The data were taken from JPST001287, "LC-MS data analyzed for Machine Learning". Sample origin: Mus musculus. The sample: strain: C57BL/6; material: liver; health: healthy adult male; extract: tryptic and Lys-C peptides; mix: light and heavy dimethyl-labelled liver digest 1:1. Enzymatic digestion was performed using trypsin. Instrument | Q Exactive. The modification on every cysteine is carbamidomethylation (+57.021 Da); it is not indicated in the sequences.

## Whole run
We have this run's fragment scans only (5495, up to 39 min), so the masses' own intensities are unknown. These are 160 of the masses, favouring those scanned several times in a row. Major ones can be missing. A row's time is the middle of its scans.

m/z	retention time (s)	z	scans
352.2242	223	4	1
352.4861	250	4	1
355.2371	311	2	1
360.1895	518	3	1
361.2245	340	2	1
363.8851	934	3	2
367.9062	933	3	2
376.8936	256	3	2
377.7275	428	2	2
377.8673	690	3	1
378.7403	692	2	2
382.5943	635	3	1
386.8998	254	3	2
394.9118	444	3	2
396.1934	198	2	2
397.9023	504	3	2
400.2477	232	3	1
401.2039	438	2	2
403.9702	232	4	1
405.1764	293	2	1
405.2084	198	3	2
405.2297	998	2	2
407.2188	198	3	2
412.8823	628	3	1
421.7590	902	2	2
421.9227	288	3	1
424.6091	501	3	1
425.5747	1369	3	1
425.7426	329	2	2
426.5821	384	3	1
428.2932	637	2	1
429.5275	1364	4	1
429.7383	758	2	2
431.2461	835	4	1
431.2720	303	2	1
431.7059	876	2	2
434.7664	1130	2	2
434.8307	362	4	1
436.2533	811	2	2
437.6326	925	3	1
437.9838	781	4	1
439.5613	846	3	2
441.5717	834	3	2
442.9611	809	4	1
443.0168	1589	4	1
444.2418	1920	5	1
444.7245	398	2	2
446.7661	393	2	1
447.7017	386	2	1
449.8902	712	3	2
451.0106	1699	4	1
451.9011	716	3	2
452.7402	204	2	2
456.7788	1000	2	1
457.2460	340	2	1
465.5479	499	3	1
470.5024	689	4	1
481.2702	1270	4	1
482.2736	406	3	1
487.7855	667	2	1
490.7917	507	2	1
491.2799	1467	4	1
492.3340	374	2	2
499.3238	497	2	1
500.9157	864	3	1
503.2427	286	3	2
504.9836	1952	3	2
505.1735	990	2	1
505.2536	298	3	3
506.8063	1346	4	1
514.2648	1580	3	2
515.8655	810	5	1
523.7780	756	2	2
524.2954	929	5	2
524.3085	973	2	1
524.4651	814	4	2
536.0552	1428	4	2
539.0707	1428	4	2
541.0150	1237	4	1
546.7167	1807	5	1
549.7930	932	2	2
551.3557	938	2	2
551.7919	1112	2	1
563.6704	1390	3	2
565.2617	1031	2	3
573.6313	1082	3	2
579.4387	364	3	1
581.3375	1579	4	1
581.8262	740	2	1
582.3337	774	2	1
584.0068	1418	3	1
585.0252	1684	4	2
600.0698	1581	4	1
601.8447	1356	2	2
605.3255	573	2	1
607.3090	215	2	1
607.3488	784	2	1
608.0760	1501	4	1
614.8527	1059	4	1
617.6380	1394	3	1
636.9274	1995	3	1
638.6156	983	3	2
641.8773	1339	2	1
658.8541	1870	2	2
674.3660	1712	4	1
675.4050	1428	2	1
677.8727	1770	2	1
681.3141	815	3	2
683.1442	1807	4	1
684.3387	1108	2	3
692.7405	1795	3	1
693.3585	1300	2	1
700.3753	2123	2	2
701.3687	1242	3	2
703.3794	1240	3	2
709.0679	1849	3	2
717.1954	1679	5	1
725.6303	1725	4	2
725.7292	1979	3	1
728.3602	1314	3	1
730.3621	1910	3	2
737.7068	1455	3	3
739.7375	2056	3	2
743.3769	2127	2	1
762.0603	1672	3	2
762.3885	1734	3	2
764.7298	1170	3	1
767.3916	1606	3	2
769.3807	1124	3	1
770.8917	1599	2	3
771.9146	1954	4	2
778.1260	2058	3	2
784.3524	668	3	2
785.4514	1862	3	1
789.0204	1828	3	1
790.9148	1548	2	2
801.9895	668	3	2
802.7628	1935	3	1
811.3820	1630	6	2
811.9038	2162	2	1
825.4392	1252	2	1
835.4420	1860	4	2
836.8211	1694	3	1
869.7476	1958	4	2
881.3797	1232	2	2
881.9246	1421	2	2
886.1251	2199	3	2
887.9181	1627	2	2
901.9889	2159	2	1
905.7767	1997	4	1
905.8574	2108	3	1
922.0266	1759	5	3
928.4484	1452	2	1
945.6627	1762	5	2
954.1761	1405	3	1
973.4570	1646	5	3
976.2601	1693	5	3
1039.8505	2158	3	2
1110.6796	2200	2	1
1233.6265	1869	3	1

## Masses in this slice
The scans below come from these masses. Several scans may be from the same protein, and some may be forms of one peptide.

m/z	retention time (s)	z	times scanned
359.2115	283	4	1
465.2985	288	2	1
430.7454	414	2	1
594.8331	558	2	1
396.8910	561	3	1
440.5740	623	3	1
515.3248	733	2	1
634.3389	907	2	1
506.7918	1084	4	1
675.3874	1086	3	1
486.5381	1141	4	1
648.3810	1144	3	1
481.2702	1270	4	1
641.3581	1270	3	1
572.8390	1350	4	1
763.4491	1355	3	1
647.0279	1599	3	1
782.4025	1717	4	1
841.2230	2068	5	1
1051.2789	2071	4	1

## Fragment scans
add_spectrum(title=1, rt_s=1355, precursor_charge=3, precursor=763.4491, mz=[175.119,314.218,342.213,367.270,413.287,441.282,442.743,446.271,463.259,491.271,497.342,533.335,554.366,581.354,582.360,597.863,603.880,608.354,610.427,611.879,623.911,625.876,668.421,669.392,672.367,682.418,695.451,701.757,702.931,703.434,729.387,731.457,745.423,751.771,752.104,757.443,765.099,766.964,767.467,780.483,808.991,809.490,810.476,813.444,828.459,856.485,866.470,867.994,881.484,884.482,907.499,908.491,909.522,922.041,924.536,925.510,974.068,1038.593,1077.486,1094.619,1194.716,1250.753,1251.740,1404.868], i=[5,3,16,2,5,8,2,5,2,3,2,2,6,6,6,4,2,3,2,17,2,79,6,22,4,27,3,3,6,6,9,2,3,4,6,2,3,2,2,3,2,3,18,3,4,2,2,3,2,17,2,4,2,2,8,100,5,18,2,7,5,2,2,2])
Call: GQK(me2)VLDSGAPIK(me2)IPVGPETLGR (confidence 85%) / another sequence or form (confidence 15%)
Fragment annotation:
ion	m/z
y9	925.510
b12^2	625.876
b13^2	682.418
b6	669.392
y16^2	810.476
y10	1038.593
b9	884.482
b3	342.213
y7	729.387
y18^2	924.536
b4	441.282
b11	1094.619
y13^2 13C	703.434
b5	554.366
y13^2	702.931
y19^2	974.068
y11	1194.716
y4	446.271
y1	175.119
a4	413.287
y8	828.459
y11^2	597.863
y6	672.367
y9-17	908.491
b15^2	780.483
a3	314.218
y17^2	867.994
b10^2	491.271
y20^3	701.757
b8	813.444
b16^2 13C	809.490
a9	856.485
b16^2	808.991
y15^2 13C	767.467
b18^2	922.041
b9-18	866.470
internal-QK(me2)VL	497.342
b12	1250.753
y9-18	907.499
y13	1404.868
y15^2	766.964
y9^2	463.259
internal-PIK(me2)	367.270
precursor-18^3	757.443
b9^2	442.743

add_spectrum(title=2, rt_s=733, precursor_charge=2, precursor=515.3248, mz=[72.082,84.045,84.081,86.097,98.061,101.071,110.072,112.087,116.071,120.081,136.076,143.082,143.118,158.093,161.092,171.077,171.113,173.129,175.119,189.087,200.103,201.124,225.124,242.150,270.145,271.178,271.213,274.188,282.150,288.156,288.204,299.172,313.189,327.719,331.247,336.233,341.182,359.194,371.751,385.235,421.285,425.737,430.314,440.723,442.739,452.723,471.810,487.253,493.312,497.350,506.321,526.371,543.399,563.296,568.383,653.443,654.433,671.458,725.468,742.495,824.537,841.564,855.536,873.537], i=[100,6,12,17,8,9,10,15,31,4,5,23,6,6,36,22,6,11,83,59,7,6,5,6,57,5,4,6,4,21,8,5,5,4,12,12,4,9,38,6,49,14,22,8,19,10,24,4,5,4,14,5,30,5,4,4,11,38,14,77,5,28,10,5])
Call: STVAQLVK(me2)R (confidence 90%)
Fragment annotation:
ion	m/z
immonium V	72.082
y1	175.119
y6	742.495
b2	189.087
b3-18	270.145
y7^2	421.285
y6^2	371.751
y5	671.458
a2	161.092
y4	543.399
y7	841.564
y8^2	471.810
b2-18	171.077
y3	430.314
b3	288.156
immonium L/I	86.097
immonium R-17	112.087
y6-17	725.468
precursor-18^2	506.321
y5^2	336.233
y2	331.247
y5-17	654.433
internal-TV-28	173.129
b8	855.536
b4	359.194
immonium Q	101.071
internal-AQ	200.103
immonium Q-17	84.045
internal-VA-28	143.118
y1-17	158.093
internal-TV	201.124
internal-VA	171.113
internal-QL	242.150
y7-17	824.537
y4-17	526.371
internal-AQL	313.189
internal-VAQ	299.172
y5-17^2	327.719
b4-18	341.182
b5	487.253

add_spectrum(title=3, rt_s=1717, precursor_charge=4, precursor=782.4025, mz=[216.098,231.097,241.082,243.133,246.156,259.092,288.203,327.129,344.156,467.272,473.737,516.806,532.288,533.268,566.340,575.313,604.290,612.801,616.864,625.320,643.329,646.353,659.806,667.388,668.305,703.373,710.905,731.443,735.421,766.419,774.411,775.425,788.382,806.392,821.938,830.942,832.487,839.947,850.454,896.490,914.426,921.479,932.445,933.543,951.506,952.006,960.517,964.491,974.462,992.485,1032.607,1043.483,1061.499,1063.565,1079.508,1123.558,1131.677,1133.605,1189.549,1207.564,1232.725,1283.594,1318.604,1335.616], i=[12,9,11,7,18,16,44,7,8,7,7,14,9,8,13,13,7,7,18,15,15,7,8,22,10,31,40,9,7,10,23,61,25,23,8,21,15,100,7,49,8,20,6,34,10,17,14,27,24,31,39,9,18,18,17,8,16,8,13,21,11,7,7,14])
Call: EELDK(me2)YWSQQIEESTTVVTTK(me2)SAEIR (confidence 85%) / another sequence or form (confidence 15%)
Fragment annotation:
ion	m/z
y15^2	839.947
y14^2	775.425
y16^2	896.490
y2	288.203
y13^2	710.905
y9	1032.607
y8	933.543
b6-18	788.382
b7-18	974.462
y20^3	774.411
b6	806.392
y12^2	667.388
b9	1207.564
y15-18^2	830.942
b8-18	1061.499
y11^2	616.864
b8	1079.508
y17-17^2	952.006
y10	1131.677
b2	259.092
b5	643.329
b5-18	625.320
y7	832.487
y17^2	960.517
b10	1335.616
y9^2	516.806
y10^2	566.340
b9-18	1189.549
y5	575.313
internal-SQ	216.098
b2-18	241.082
y11	1232.725
y17-18^2	951.506
y14-18^2	766.419
a2	231.097
y6	731.443
internal-SQQ	344.156
b10-17^2	659.806
y8^2	467.272
internal-EL	243.133
b10-17	1318.604
b9^2	604.290

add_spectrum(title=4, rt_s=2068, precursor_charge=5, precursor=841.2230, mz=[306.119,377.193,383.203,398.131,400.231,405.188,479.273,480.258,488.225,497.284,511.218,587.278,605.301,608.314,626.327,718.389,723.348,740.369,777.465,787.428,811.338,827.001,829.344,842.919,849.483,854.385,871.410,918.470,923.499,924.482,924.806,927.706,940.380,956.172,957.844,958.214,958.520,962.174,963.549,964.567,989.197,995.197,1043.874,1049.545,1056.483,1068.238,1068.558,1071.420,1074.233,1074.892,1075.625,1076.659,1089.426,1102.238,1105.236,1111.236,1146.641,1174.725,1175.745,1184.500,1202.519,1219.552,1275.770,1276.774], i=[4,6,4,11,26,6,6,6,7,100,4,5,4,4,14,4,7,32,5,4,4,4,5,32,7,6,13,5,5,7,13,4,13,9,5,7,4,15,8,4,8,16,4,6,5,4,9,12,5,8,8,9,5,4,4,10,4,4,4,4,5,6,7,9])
Call: EGNDLYHEMIESGVINLK(me2)DATSK(me2)VALVYGQMNEPPGAR (confidence 30%) / another sequence or form (confidence 70%)
Fragment annotation:
ion	m/z
y5	497.284
y7	740.369
y4	400.231
b27^3	995.197
b26^3	962.174
y6	626.327
b8-18	940.380
y8	871.410
b9-18	1071.420
b4-18	398.131
b30^3	1111.236
b29^3	1068.558
b25^3	924.482
y7-17	723.348
y5-17	480.258
y11	1219.552
y8-17	854.385
b28^3	1049.545
y10	1056.483
b10	1202.519
b7	829.344
b9	1089.426
y27^3	957.844
b10-18	1184.500
y6-18	608.314
b7-18	811.338
b5-18	511.218
y4-17	383.203

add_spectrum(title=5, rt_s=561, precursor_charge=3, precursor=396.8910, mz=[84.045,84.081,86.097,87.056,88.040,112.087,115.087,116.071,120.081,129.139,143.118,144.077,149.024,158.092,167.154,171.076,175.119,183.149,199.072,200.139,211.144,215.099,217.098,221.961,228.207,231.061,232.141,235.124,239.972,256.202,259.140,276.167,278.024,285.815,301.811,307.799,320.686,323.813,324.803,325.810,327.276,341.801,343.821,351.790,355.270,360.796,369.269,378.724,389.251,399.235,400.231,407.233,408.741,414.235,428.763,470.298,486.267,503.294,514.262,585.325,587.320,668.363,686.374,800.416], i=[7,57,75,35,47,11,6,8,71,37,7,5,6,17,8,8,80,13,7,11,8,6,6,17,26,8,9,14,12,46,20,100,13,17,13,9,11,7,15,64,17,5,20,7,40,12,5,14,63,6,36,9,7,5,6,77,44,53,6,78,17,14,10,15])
Call: K(me2)VVDDTNITR (confidence 90%)
Fragment annotation:
ion	m/z
y2	276.167
y1	175.119
b5	585.325
b4	470.298
immonium L/I	86.097
y3	389.251
y4	503.294
immonium D	88.040
b2	256.202
y4-17	486.267
b3	355.270
a1	129.139
immonium N	87.056
a2	228.207
y2-17	259.140
a3	327.276
y5-17	587.320
y1-17	158.092
b7	800.416
b6-18	668.363
immonium R-17	112.087
b6	686.374
internal-DD	231.061

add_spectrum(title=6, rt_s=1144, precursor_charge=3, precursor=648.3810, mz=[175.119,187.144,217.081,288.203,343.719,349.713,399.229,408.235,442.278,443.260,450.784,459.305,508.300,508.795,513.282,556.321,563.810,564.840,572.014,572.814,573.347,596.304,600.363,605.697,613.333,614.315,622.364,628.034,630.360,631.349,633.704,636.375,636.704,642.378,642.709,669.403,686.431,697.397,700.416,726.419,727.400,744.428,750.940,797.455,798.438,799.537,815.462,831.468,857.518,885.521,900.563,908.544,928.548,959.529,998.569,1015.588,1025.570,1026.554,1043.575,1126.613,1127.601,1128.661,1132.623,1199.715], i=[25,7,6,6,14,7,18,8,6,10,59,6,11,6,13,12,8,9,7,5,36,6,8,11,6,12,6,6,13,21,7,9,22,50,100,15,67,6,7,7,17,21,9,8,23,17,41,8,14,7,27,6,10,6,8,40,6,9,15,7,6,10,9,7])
Call: QTGK(me2)TSIAIDTIINQK(me2)R (confidence 90%)
Fragment annotation:
ion	m/z
precursor-17^3	642.709
y5	686.431
y7^2	450.784
precursor-18^3	642.378
b8	815.462
y8	1015.588
y4	573.347
y7	900.563
y1	175.119
b8-17	798.438
b7	744.428
b8-18^2	399.229
b7-17	727.400
b10	1043.575
y5-17	669.403
y15^2	857.518
y5^2	343.719
b10-18^2	513.282
y4-17	556.321
b6-17	614.315
y8^2	508.300
y16^3	605.697
b9	928.548
b4	443.260
y13^2	750.940
y9^2	564.840
b10-17	1026.554
b8^2	408.235
y8-17	998.569
y10^2	600.363
b11-18^2	563.810
b8-18	797.455
y12^2	700.416
b7-18	726.419
y15^3	572.014
b11-18	1126.613
y10	1199.715
y3	459.305
b6-18	613.333
b10-18	1025.570
y3-17	442.278
internal-DT	217.081
b11-17	1127.601
b11^2	572.814

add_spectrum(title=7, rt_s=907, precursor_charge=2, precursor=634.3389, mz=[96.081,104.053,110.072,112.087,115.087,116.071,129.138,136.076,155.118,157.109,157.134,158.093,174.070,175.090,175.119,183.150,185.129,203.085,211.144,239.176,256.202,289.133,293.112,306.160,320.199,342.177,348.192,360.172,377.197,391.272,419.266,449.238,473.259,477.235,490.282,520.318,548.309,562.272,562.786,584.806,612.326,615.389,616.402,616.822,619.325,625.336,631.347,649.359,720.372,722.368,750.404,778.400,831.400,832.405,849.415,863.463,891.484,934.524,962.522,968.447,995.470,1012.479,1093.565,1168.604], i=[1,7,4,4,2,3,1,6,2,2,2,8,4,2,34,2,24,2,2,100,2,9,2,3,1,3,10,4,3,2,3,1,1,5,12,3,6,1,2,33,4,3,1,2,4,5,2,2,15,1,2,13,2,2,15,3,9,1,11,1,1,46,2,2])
Call: VK(me2)YETELAMR (confidence 90%)
Fragment annotation:
ion	m/z
b2-17	239.176
y8	1012.479
y1	175.119
y9^2	584.806
internal-LA	185.129
y6	720.372
y7	849.415
b6	778.400
y4	490.282
b8	962.522
b7	891.484
y2-17	289.133
y1-17	158.093
immonium M	104.053
b4	548.309
immonium Y	136.076
precursor-18^2	625.336
y3-17	360.172
immonium R-17	112.087
y5	619.325
y3	377.197
a4	520.318
y2	306.160
b3	419.266
a3	391.272
a6	750.404
b2	256.202
internal-AM	203.085
b9	1093.565
b5-18	631.347
internal-LA-28	157.134
y9	1168.604
b5	649.359
internal-YE	293.112
y7-18 13C	832.405
internal-AM-28	175.090
y7-18	831.400
y1-18	157.109
internal-K(me2)Y	320.199
a8	934.524
y4-17	473.259
internal-K(me2)YE	449.238

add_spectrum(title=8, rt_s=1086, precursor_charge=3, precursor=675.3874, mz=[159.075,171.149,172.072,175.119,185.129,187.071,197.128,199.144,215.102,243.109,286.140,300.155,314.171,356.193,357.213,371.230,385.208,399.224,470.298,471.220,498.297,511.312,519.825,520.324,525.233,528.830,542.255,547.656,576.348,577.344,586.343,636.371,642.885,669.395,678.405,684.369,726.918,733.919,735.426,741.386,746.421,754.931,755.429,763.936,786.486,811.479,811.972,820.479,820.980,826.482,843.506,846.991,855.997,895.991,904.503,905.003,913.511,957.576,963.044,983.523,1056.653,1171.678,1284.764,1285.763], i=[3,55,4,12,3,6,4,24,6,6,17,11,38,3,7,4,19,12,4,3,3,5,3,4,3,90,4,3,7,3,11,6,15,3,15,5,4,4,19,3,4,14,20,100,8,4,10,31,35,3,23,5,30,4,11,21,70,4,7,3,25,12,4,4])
Call: VVDALGNAIDGK(me2)GPIGSK(me2)TR (confidence 90%)
Fragment annotation:
ion	m/z
y15^2	763.936
y10^2	528.830
y18^2	913.511
a2	171.149
b3	314.171
y16^2 13C	820.980
y16^2	820.479
y17^2	855.997
y10	1056.653
b2	199.144
y8	843.506
y18-17^2	905.003
y15-17^2	755.429
b4	385.208
y14^2	735.426
internal-VDA	286.140
y13^2	678.405
y12^2	642.885
y15-18^2	754.931
internal-VDAL	399.224
y11	1171.678
y1	175.119
y18-18^2	904.503
y11^2	586.343
internal-DAL	300.155
y16-17^2	811.972
y7	786.486
y19^2	963.044
y5	576.348
a4	357.213
internal-VD	215.102
internal-GNA	243.109
internal-DA	187.071
y17-18^2	846.991
a5	470.298
y14-17^2	726.918
y16-18^2	811.479
y12 13C	1285.763
y10-18^2 13C	520.324
internal-GN	172.072
y12	1284.764
y10-18^2	519.825
internal-ALGN	356.193
y8-17	826.482
internal-DA-28	159.075
b5	498.297
internal-AL	185.129
y11-18^2	577.344

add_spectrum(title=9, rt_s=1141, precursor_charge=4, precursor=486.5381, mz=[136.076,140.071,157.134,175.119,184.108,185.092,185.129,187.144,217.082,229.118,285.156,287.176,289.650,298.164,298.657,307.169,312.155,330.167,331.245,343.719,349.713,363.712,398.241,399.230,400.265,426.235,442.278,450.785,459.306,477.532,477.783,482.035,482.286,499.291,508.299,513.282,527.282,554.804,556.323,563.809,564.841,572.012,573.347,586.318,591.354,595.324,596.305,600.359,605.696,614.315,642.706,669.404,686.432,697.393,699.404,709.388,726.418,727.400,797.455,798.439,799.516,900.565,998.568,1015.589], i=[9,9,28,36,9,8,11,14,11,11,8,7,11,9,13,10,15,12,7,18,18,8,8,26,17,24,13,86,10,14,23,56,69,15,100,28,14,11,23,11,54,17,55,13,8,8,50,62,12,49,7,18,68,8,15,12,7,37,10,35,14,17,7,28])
Same neutral mass as scan 6, at another charge and at about the same time. Shared peaks include scan 6's y7, y7^2, y8, y8^2, y9^2, y10^2, y15^3 and y16^3.
Call: QTGK(me2)TSIAIDTIINQK(me2)R (confidence 85%) / another sequence or form (confidence 15%)
Fragment annotation:
ion	m/z
y8^2	508.299
y7^2	450.785
precursor-17^4	482.286
y5	686.432
y10^2	600.359
precursor-18^4	482.035
y4	573.347
y9^2	564.841
b6-17	614.315
b7-17	727.400
y1	175.119
b8-17	798.439
y8	1015.589
internal-IA-28	157.134
b10-18^2	513.282
b8-18^2	399.230
b4-17	426.235
y4-17	556.323
y5^2	343.719
y5-17	669.404
y15^3	572.012
y7	900.565
y6^2	400.265
y8-18^2	499.291
internal-IDT-18	312.155
y6	799.516
b5-17	527.282
y3-17	442.278
y16^3	605.696
internal-IDT	330.167
internal-ID	229.118
internal-IA	185.129
b11-18^2	563.809
internal-DT	217.082
b8-18	797.455
b6-18^2	307.169
y3	459.306
b7-18^2	363.712
y10-18^2	591.354
b7-18	726.418
y2	331.245
y4^2	287.176
y8-17	998.568

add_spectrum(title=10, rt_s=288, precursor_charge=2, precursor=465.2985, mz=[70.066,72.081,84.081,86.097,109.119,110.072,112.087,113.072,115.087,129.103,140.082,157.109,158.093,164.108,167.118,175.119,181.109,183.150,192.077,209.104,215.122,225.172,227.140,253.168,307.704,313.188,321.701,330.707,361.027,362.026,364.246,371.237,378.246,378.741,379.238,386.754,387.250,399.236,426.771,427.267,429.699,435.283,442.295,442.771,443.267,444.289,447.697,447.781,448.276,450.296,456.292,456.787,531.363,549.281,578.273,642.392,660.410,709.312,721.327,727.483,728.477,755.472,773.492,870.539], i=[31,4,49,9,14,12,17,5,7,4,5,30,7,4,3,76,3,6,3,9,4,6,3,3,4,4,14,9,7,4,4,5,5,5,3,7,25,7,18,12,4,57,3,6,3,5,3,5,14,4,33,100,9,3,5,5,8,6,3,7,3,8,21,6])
Call: RLESK(me2)IR (confidence 85%) / another sequence or form (confidence 15%)
Fragment annotation:
ion	m/z
precursor-17^2	456.787
y1	175.119
precursor-18^2	456.292
y1-18	157.109
y6^2	387.250
y6	773.492
immonium R-17	112.087
b5^2	321.701
y5^2	330.707
immonium L/I	86.097
y4	531.363
y5	660.410
b6	755.472
y1-17	158.093
b3	399.236
a6	727.483
y6-17^2	378.741
b5	642.392
a3	371.237
b6^2	378.246
b5-17^2	313.188
b2-17	253.168

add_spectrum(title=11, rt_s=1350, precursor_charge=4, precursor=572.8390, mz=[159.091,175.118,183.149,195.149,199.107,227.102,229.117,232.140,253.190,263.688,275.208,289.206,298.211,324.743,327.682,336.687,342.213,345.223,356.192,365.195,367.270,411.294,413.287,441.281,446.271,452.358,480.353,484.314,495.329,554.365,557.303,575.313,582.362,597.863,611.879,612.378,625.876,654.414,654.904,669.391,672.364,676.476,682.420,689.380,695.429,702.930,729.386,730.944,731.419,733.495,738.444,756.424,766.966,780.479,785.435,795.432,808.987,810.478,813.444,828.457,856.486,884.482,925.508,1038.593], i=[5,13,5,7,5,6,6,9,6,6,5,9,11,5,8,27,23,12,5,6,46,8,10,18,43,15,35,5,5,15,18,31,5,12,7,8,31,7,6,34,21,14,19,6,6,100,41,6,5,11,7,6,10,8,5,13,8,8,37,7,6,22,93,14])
The same neutral mass as scan 1, in a different charge state and at about the same time. Recurring here: scan 1's y7, y8, y9, y10, y11^2, y13^2, y15^2 and y16^2.
Call: GQK(me2)VLDSGAPIK(me2)IPVGPETLGR (confidence 85%) / another sequence or form (confidence 15%)
Fragment annotation:
ion	m/z
y13^2	702.930
y9	925.508
internal-PIK(me2)	367.270
y4	446.271
y7	729.386
b8	813.444
internal-PIK(me2)I	480.353
b6	669.391
y5	575.313
b12^2	625.876
y6^2	336.687
b3	342.213
b9	884.482
y6	672.364
b13^2	682.420
y5-18	557.303
b4	441.281
b5	554.365
internal-PIK(me2)IPV	676.476
y10	1038.593
y1	175.118
b8-18	795.432
y3	345.223
y11^2	597.863
y15^2	766.966
a4	413.287
y2	232.140
y6-18^2	327.682
y16^2	810.478
b15^2	780.479
b16^2	808.987
y14^2	738.444
y8	828.457
internal-PE	227.102
a9	856.486
internal-LD	229.117
y7^2	365.195
b14^2	730.944
b7	756.424
internal-PE-28	199.107
internal-K(me2)VLD	484.314
y7-18^2	356.192

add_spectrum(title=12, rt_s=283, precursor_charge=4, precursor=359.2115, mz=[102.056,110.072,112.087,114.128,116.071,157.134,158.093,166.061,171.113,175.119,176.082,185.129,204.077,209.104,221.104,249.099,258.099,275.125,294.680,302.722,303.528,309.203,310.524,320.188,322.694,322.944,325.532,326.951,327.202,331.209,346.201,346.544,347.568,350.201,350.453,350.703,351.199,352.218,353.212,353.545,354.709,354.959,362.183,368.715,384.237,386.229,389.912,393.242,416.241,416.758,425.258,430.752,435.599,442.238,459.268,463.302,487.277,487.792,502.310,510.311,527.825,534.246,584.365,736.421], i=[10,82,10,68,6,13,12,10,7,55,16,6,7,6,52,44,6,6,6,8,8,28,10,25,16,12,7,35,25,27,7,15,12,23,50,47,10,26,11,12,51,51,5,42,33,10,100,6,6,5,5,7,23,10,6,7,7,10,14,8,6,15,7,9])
Call: EHLEK(me2)K(me2)GPQGVR (confidence 85%) / another sequence or form (confidence 15%)
Fragment annotation:
ion	m/z
y10^3	389.912
immonium H	110.072
y1	175.119
precursor-18^4	354.709
precursor-17^4	354.959
b2-18	249.099
y11^4	326.951
y8^3	309.203
y3	331.209
y9^3	352.218
y11^4 13C	327.202
y11^3	435.599
y1-17	158.093
y4-17	442.238
a1	102.056
immonium R-17	112.087
y8^2	463.302
y10^2	584.365
b7-18^2	430.752
y9^2	527.825
y4	459.268
b3-18	362.183

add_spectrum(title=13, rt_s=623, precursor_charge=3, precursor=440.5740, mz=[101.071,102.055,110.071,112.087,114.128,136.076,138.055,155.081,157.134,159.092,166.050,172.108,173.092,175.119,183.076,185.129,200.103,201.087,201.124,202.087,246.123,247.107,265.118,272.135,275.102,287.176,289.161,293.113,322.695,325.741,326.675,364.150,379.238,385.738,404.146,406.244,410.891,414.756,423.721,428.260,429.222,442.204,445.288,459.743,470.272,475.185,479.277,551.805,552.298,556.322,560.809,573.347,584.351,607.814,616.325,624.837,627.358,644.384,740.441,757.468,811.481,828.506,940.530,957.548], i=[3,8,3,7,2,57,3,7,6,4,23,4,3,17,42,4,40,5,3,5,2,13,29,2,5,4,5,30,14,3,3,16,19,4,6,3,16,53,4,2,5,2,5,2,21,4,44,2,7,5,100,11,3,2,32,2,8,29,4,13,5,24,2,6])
Call: AQYEALAQK(me2)NR (confidence 90%)
Fragment annotation:
ion	m/z
y9^2	560.809
immonium Y	136.076
y7^2	414.756
y8^2	479.277
b2-17	183.076
b2	200.103
y10-17^2	616.325
internal-YE	293.113
y5	644.384
internal-YE-28	265.118
y7	828.506
y8-18^2	470.272
y6^2	379.238
y1	175.119
internal-YEA	364.150
y5^2	322.695
y6	757.468
y4	573.347
y5-17	627.358
immonium E	102.055
y9-17^2	552.298
immonium R-17	112.087
y8	957.548
internal-AL-28	157.134
y3	445.288
y7-17	811.481
internal-YE-18	275.102
internal-EA	201.087
y2	289.161
y4-17	556.322
internal-AL	185.129
a2	172.108
y4^2	287.176
y6-17	740.441
b4-17	475.185
internal-EA-28	173.092
immonium Q	101.071
y7-17^2	406.244
y2-17	272.135
y9-18^2	551.805
y3-17	428.260
y10^2	624.837

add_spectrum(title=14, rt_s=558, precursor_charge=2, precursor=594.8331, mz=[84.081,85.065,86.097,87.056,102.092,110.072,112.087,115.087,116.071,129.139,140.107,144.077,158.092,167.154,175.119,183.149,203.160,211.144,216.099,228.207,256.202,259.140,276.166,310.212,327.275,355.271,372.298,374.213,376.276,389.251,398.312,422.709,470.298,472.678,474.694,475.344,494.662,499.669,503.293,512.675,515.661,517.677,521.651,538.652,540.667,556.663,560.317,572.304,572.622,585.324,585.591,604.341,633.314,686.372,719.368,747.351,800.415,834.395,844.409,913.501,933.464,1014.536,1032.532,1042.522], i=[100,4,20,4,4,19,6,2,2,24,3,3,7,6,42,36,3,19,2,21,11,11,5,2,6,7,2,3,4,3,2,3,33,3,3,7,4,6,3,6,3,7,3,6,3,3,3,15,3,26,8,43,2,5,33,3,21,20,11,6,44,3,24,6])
The same neutral mass as scan 5, at another charge and at about the same time. A modification may sit on another residue here, which would move the fragments between the two sites. Shared peaks include scan 5's b4, b5, b6, b7, y1, y2, y3 and y4.
Call: (me2)-KVVDDTNITR (confidence 75%) / K(me2)VVDDTNITR (confidence 15%)
The doubt is over which residue is modified.
Fragment annotation for the first candidate:
ion	m/z
immonium K-17	84.081
y8	933.464
y5	604.341
y1	175.119
y6	719.368
b4	470.298
b5	585.324
y9	1032.532
a1	129.139
b7	800.415
a2	228.207
y7	834.395
immonium L/I	86.097
b2	256.202
y2-17	259.140
b3	355.271
y1-17	158.092
b8	913.501
a3	327.275
immonium R-17	112.087
y2	276.166
b6	686.372
immonium N	87.056
y4	503.293
y3	389.251
internal-TN	216.099

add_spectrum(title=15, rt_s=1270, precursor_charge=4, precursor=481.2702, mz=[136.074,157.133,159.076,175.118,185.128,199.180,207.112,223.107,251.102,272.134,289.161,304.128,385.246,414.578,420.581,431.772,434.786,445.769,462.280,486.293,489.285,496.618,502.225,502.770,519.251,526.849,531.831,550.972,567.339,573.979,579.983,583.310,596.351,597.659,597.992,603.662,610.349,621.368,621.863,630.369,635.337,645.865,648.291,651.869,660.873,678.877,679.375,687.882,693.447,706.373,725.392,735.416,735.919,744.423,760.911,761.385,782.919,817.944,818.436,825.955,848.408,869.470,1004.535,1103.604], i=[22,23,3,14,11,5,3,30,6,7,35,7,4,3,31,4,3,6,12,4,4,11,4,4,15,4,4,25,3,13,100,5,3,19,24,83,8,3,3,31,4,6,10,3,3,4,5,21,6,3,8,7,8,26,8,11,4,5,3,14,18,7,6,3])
Call: LASYLDK(me2)VK(me2)SLETENR (confidence 90%)
Fragment annotation:
ion	m/z
y14^3	579.983
y15^3	603.662
y2	289.161
y10^3	420.581
y10^2	630.369
internal-SY-28	223.107
y12^2	744.423
y13^3	550.972
a2	157.133
immonium Y	136.074
y11^2	687.882
y7	848.408
y4	519.251
y13^2	825.955
y1	175.118
y12^3	496.618
b2	185.128
y5	648.291
y12-18^2 13C	735.919
y12-18^2	735.416
y2-17	272.134
y14^2	869.470
y8	1004.535
internal-SY	251.102
y11-17^2	679.375
y11-18^2	678.877
internal-LDK(me2)	385.246
y8^2	502.770
y4-17	502.225
internal-K(me2)SLE	486.293
internal-AS	159.076
y9	1103.604
y10-18^2	621.368

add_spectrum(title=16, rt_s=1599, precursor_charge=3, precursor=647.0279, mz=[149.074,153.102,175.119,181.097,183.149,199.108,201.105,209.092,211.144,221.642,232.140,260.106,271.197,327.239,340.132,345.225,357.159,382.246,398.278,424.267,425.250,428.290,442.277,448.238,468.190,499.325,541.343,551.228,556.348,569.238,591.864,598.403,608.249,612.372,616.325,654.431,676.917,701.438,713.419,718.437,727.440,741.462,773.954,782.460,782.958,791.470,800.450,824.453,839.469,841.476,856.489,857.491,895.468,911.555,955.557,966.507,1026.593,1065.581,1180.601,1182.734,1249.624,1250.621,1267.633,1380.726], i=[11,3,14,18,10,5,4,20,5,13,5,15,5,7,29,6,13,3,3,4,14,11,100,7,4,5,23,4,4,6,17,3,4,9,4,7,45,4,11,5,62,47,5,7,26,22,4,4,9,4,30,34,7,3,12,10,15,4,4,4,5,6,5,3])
Call: EPMQTGIK(me2)AVDSLVPIGR (confidence 75%) / EPMQTGLK(me2)AVDSLVPIGR (confidence 15%)
I/L variants: identical fragment masses.
Fragment annotation for the first candidate:
ion	m/z
y4	442.277
y14^2	727.440
y7	741.462
y13^2	676.917
y8	856.489
b3-18	340.132
y15-17^2	782.958
y5	541.343
y15^2	791.470
b2-18	209.092
y11^2	591.864
y10	1026.593
internal-MQ	260.106
y1	175.119
y4-17	425.250
internal-PMQ	357.159
y4^2	221.642
y9	955.557
internal-TGIK(me2)	428.290
b9-18	966.507
internal-PI-28	183.149
y8-17	839.469
y6	654.431
y15-18^2	782.460
b8-18^2	448.238
b8-18	895.468
internal-GIK(me2)	327.239
y3	345.225
b5-18	569.238
y2	232.140
b12-18	1267.633
a2	199.108
internal-PI	211.144
y14-18^2	718.437
b4-18	468.190
y4-18	424.267
b10-18	1065.581
b11-18	1180.601
internal-GIK(me2)A	398.278
b13-18	1380.726

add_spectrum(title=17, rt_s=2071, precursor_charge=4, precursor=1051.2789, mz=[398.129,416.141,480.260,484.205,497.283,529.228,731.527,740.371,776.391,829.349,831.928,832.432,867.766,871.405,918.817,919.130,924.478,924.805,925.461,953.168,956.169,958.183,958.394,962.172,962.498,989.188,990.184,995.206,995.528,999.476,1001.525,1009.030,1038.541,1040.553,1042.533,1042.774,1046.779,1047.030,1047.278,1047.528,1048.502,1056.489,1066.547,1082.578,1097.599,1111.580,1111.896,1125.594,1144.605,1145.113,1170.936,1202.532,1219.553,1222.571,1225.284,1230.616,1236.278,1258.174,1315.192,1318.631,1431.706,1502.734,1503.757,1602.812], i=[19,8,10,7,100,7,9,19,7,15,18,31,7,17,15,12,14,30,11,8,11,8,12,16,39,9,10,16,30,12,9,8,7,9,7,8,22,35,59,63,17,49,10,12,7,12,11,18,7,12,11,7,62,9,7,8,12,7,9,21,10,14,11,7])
Call: EGNDLYHEMIESGVINLK(me2)DATSK(me2)VALVYGQMNEPPGAR (confidence 90%)
Fragment annotation:
ion	m/z
y5	497.283
precursor-17^4 13C2	1047.528
y11	1219.553
precursor-17^4 13C	1047.278
y10	1056.489
precursor-17^4	1047.030
b25^3 13C	924.805
precursor-18^4	1046.779
y12	1318.631
b4-18	398.129
y7	740.371
y8	871.405
b27^3	995.206
b26^3	962.172
b7	829.349
y14	1502.734
b25^3	924.478
b8	958.394
y21^2 13C	1145.113
y9	999.476
y32^3	1170.936
y13	1431.706
y20^2	1066.547
y5-17	480.260
y19^2	1009.030
b4	416.141
y23^2	1258.174
y21^2	1144.605
b23^3	867.766
b10	1202.532
y33^3	1225.284
y29^3	1038.541
b5	529.228

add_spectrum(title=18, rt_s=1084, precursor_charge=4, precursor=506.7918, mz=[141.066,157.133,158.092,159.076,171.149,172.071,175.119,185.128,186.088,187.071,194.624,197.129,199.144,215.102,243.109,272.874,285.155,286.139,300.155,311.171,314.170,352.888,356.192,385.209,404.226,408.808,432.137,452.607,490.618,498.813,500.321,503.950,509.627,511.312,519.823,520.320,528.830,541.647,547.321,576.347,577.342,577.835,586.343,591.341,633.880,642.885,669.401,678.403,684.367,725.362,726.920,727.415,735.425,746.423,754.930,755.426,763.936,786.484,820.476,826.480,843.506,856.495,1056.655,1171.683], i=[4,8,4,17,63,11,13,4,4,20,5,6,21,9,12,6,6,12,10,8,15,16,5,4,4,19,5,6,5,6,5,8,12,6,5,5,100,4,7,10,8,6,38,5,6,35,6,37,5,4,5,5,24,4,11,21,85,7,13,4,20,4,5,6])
The same neutral mass as scan 8, at another charge and at about the same time. Shared peaks include scan 8's y10^2, y11, y11^2, y12^2, y13^2, y14^2, y15^2 and y16^2.
Call: VVDALGNAIDGK(me2)GPIGSK(me2)TR (confidence 90%)
Fragment annotation:
ion	m/z
y10^2	528.830
y15^2	763.936
a2	171.149
y11^2	586.343
y13^2	678.403
y12^2	642.885
y14^2	735.425
y15-17^2	755.426
b2	199.144
internal-DA	187.071
y8	843.506
internal-DA-28	159.076
y10^3	352.888
b3	314.170
y1	175.119
y16^2	820.476
y15^3	509.627
internal-VDA	286.139
internal-GNA	243.109
y15-18^2	754.930
internal-GN	172.071
internal-DAL	300.155
y5	576.347
internal-VD	215.102
y11-18^2	577.342
internal-AL-28	157.133
y16^3	547.321
y7	786.484
y11	1171.683
y12-18^2	633.880
y13^3	452.607
y11-17^2	577.835
internal-LGN	285.155
y13-18^2	669.401
y10	1056.655
y10-17^2	520.320
internal-ALGN	356.192
y14^3	490.618
y9^2	500.321
y10-18^2	519.823
b4	385.209
internal-AL	185.128
y1-17	158.092
y8-17	826.480
internal-NA	186.088

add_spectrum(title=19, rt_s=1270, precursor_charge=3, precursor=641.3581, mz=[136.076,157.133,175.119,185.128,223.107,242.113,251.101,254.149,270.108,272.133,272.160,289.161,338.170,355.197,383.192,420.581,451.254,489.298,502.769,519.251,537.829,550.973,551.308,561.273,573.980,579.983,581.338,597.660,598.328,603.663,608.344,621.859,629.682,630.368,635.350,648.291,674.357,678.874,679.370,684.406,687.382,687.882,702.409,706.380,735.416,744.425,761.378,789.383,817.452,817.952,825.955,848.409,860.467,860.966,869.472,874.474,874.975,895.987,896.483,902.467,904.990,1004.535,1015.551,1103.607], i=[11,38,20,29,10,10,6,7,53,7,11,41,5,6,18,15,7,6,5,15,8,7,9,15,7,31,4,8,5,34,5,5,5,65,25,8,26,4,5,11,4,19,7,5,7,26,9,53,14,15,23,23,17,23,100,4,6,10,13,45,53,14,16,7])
The same neutral mass as scan 15, at another charge and at about the same time. Shared peaks include scan 15's y10^2, y11^2, y12^2, y13^2, y13^3, y14^2, y14^3 and y15^3.
Call: LASYLDK(me2)VK(me2)SLETENR (confidence 90%)
Fragment annotation:
ion	m/z
y14^2	869.472
y10^2	630.368
y15^2	904.990
y2	289.161
a2	157.133
y15^3	603.663
y14^3	579.983
b2	185.128
y12^2	744.425
precursor-18^3	635.350
y13^2	825.955
y14-18^2 13C	860.966
y7	848.409
y1	175.119
y11^2	687.882
y14-18^2	860.467
y4	519.251
b14^2 13C	817.952
b14^2	817.452
y8	1004.535
y15-17^2	896.483
immonium Y	136.076
b3	272.160
y15-18^2	895.987
internal-SY-28	223.107
y13^3 13C	551.308
y6	761.378
y5	648.291
b9^2	537.829
y12-18^2	735.416
y9	1103.607
b3-18	254.149
b12^2	702.409
y2-17	272.133
b8-17^2	451.254
y13^3	550.973
b15^2 13C	874.975
internal-SY	251.101
y8^2	502.769
y11-17^2	679.370
y10-17^2	621.859
b15^2	874.474
y11-18^2	678.874

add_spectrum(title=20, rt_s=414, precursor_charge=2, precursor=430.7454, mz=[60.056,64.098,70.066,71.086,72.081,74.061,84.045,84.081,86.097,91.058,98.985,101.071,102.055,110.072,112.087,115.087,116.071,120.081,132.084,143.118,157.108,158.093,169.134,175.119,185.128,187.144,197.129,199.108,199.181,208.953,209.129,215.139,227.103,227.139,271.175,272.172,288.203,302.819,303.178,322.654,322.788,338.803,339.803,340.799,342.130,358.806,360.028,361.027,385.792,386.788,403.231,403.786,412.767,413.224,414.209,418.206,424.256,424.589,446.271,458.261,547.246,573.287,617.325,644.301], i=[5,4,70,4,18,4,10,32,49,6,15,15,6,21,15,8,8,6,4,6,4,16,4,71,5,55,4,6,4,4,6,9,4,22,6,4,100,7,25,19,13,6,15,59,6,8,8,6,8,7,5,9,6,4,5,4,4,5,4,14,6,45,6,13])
Call: SK(me2)VDDLR (confidence 50%) / SKLEDIR (confidence 35%) / another sequence or form (confidence 15%)
Another sequence also explains some of the peaks.
Fragment annotation for the first candidate:
ion	m/z
y2	288.203
y1	175.119
immonium L/I	86.097
b5	573.287
b2-17	227.139
immonium V	72.081
y1-17	158.093
immonium R-17	112.087
b4	458.261
y2-17	271.175
y5	617.325
y3	403.231
y1-18	157.108

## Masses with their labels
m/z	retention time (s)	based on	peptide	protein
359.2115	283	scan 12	EHLEK(me2)K(me2)GPQGVR	Krt18 (or a close relative)
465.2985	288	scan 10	RLESK(me2)IR	Krt18 (or a close relative)
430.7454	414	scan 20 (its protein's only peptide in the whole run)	SK(me2)VDDLR (uncertain)	Psmc1, if the peptide is right (rests on one peptide)
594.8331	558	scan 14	(me2)-KVVDDTNITR (site uncertain)	Krt18 (or a close relative)
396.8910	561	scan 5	K(me2)VVDDTNITR	Krt18 (or a close relative)
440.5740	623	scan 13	AQYEALAQK(me2)NR	Krt18 (or a close relative)
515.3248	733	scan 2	STVAQLVK(me2)R	Atp5f1a
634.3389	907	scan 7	VK(me2)YETELAMR	Krt18 (or a close relative)
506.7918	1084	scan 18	VVDALGNAIDGK(me2)GPIGSK(me2)TR	Atp5f1a
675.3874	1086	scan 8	VVDALGNAIDGK(me2)GPIGSK(me2)TR	Atp5f1a
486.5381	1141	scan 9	QTGK(me2)TSIAIDTIINQK(me2)R	Atp5f1a
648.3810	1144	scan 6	QTGK(me2)TSIAIDTIINQK(me2)R	Atp5f1a
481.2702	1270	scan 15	LASYLDK(me2)VK(me2)SLETENR	Krt18 (or a close relative)
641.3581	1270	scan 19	LASYLDK(me2)VK(me2)SLETENR	Krt18 (or a close relative)
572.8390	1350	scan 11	GQK(me2)VLDSGAPIK(me2)IPVGPETLGR	Atp5f1b
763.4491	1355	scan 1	GQK(me2)VLDSGAPIK(me2)IPVGPETLGR	Atp5f1b
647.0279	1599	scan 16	EPMQTGIK(me2)AVDSLVPIGR (I or L uncertain)	Atp5f1a
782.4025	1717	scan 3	EELDK(me2)YWSQQIEESTTVVTTK(me2)SAEIR	Krt18 (or a close relative)
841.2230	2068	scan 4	EGNDLYHEMIESGVINLK(me2)DATSK(me2)VALVYGQMNEPPGAR (only a guess)	Atp5f1b, if the peptide is right
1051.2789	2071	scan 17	EGNDLYHEMIESGVINLK(me2)DATSK(me2)VALVYGQMNEPPGAR	Atp5f1b

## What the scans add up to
- Scans 1, 11 and 17: 2 peptides of ATP synthase F(1) complex catalytic subunit beta, mitochondrial (Atp5f1b, P56480). These scans cover residues 122-143 and 242-279 of its 529 residues. Scan 4 may belong here too.
- Scans 2, 6, 8, 9, 16 and 18: 4 peptides of ATP synthase F(1) complex subunit alpha, mitochondrial (Atp5f1a, Q03265). These scans cover residues 150-169, 187-204, 215-231 and 254-262 of its 553 residues.
- Scans 3, 5, 7, 10, 12, 13, 14, 15 and 19: 7 peptides of Keratin, type I cytoskeletal 18 (Krt18, P05784). These scans cover residues 83-117, 159-168, 180-189 and 247-283 of its 423 residues.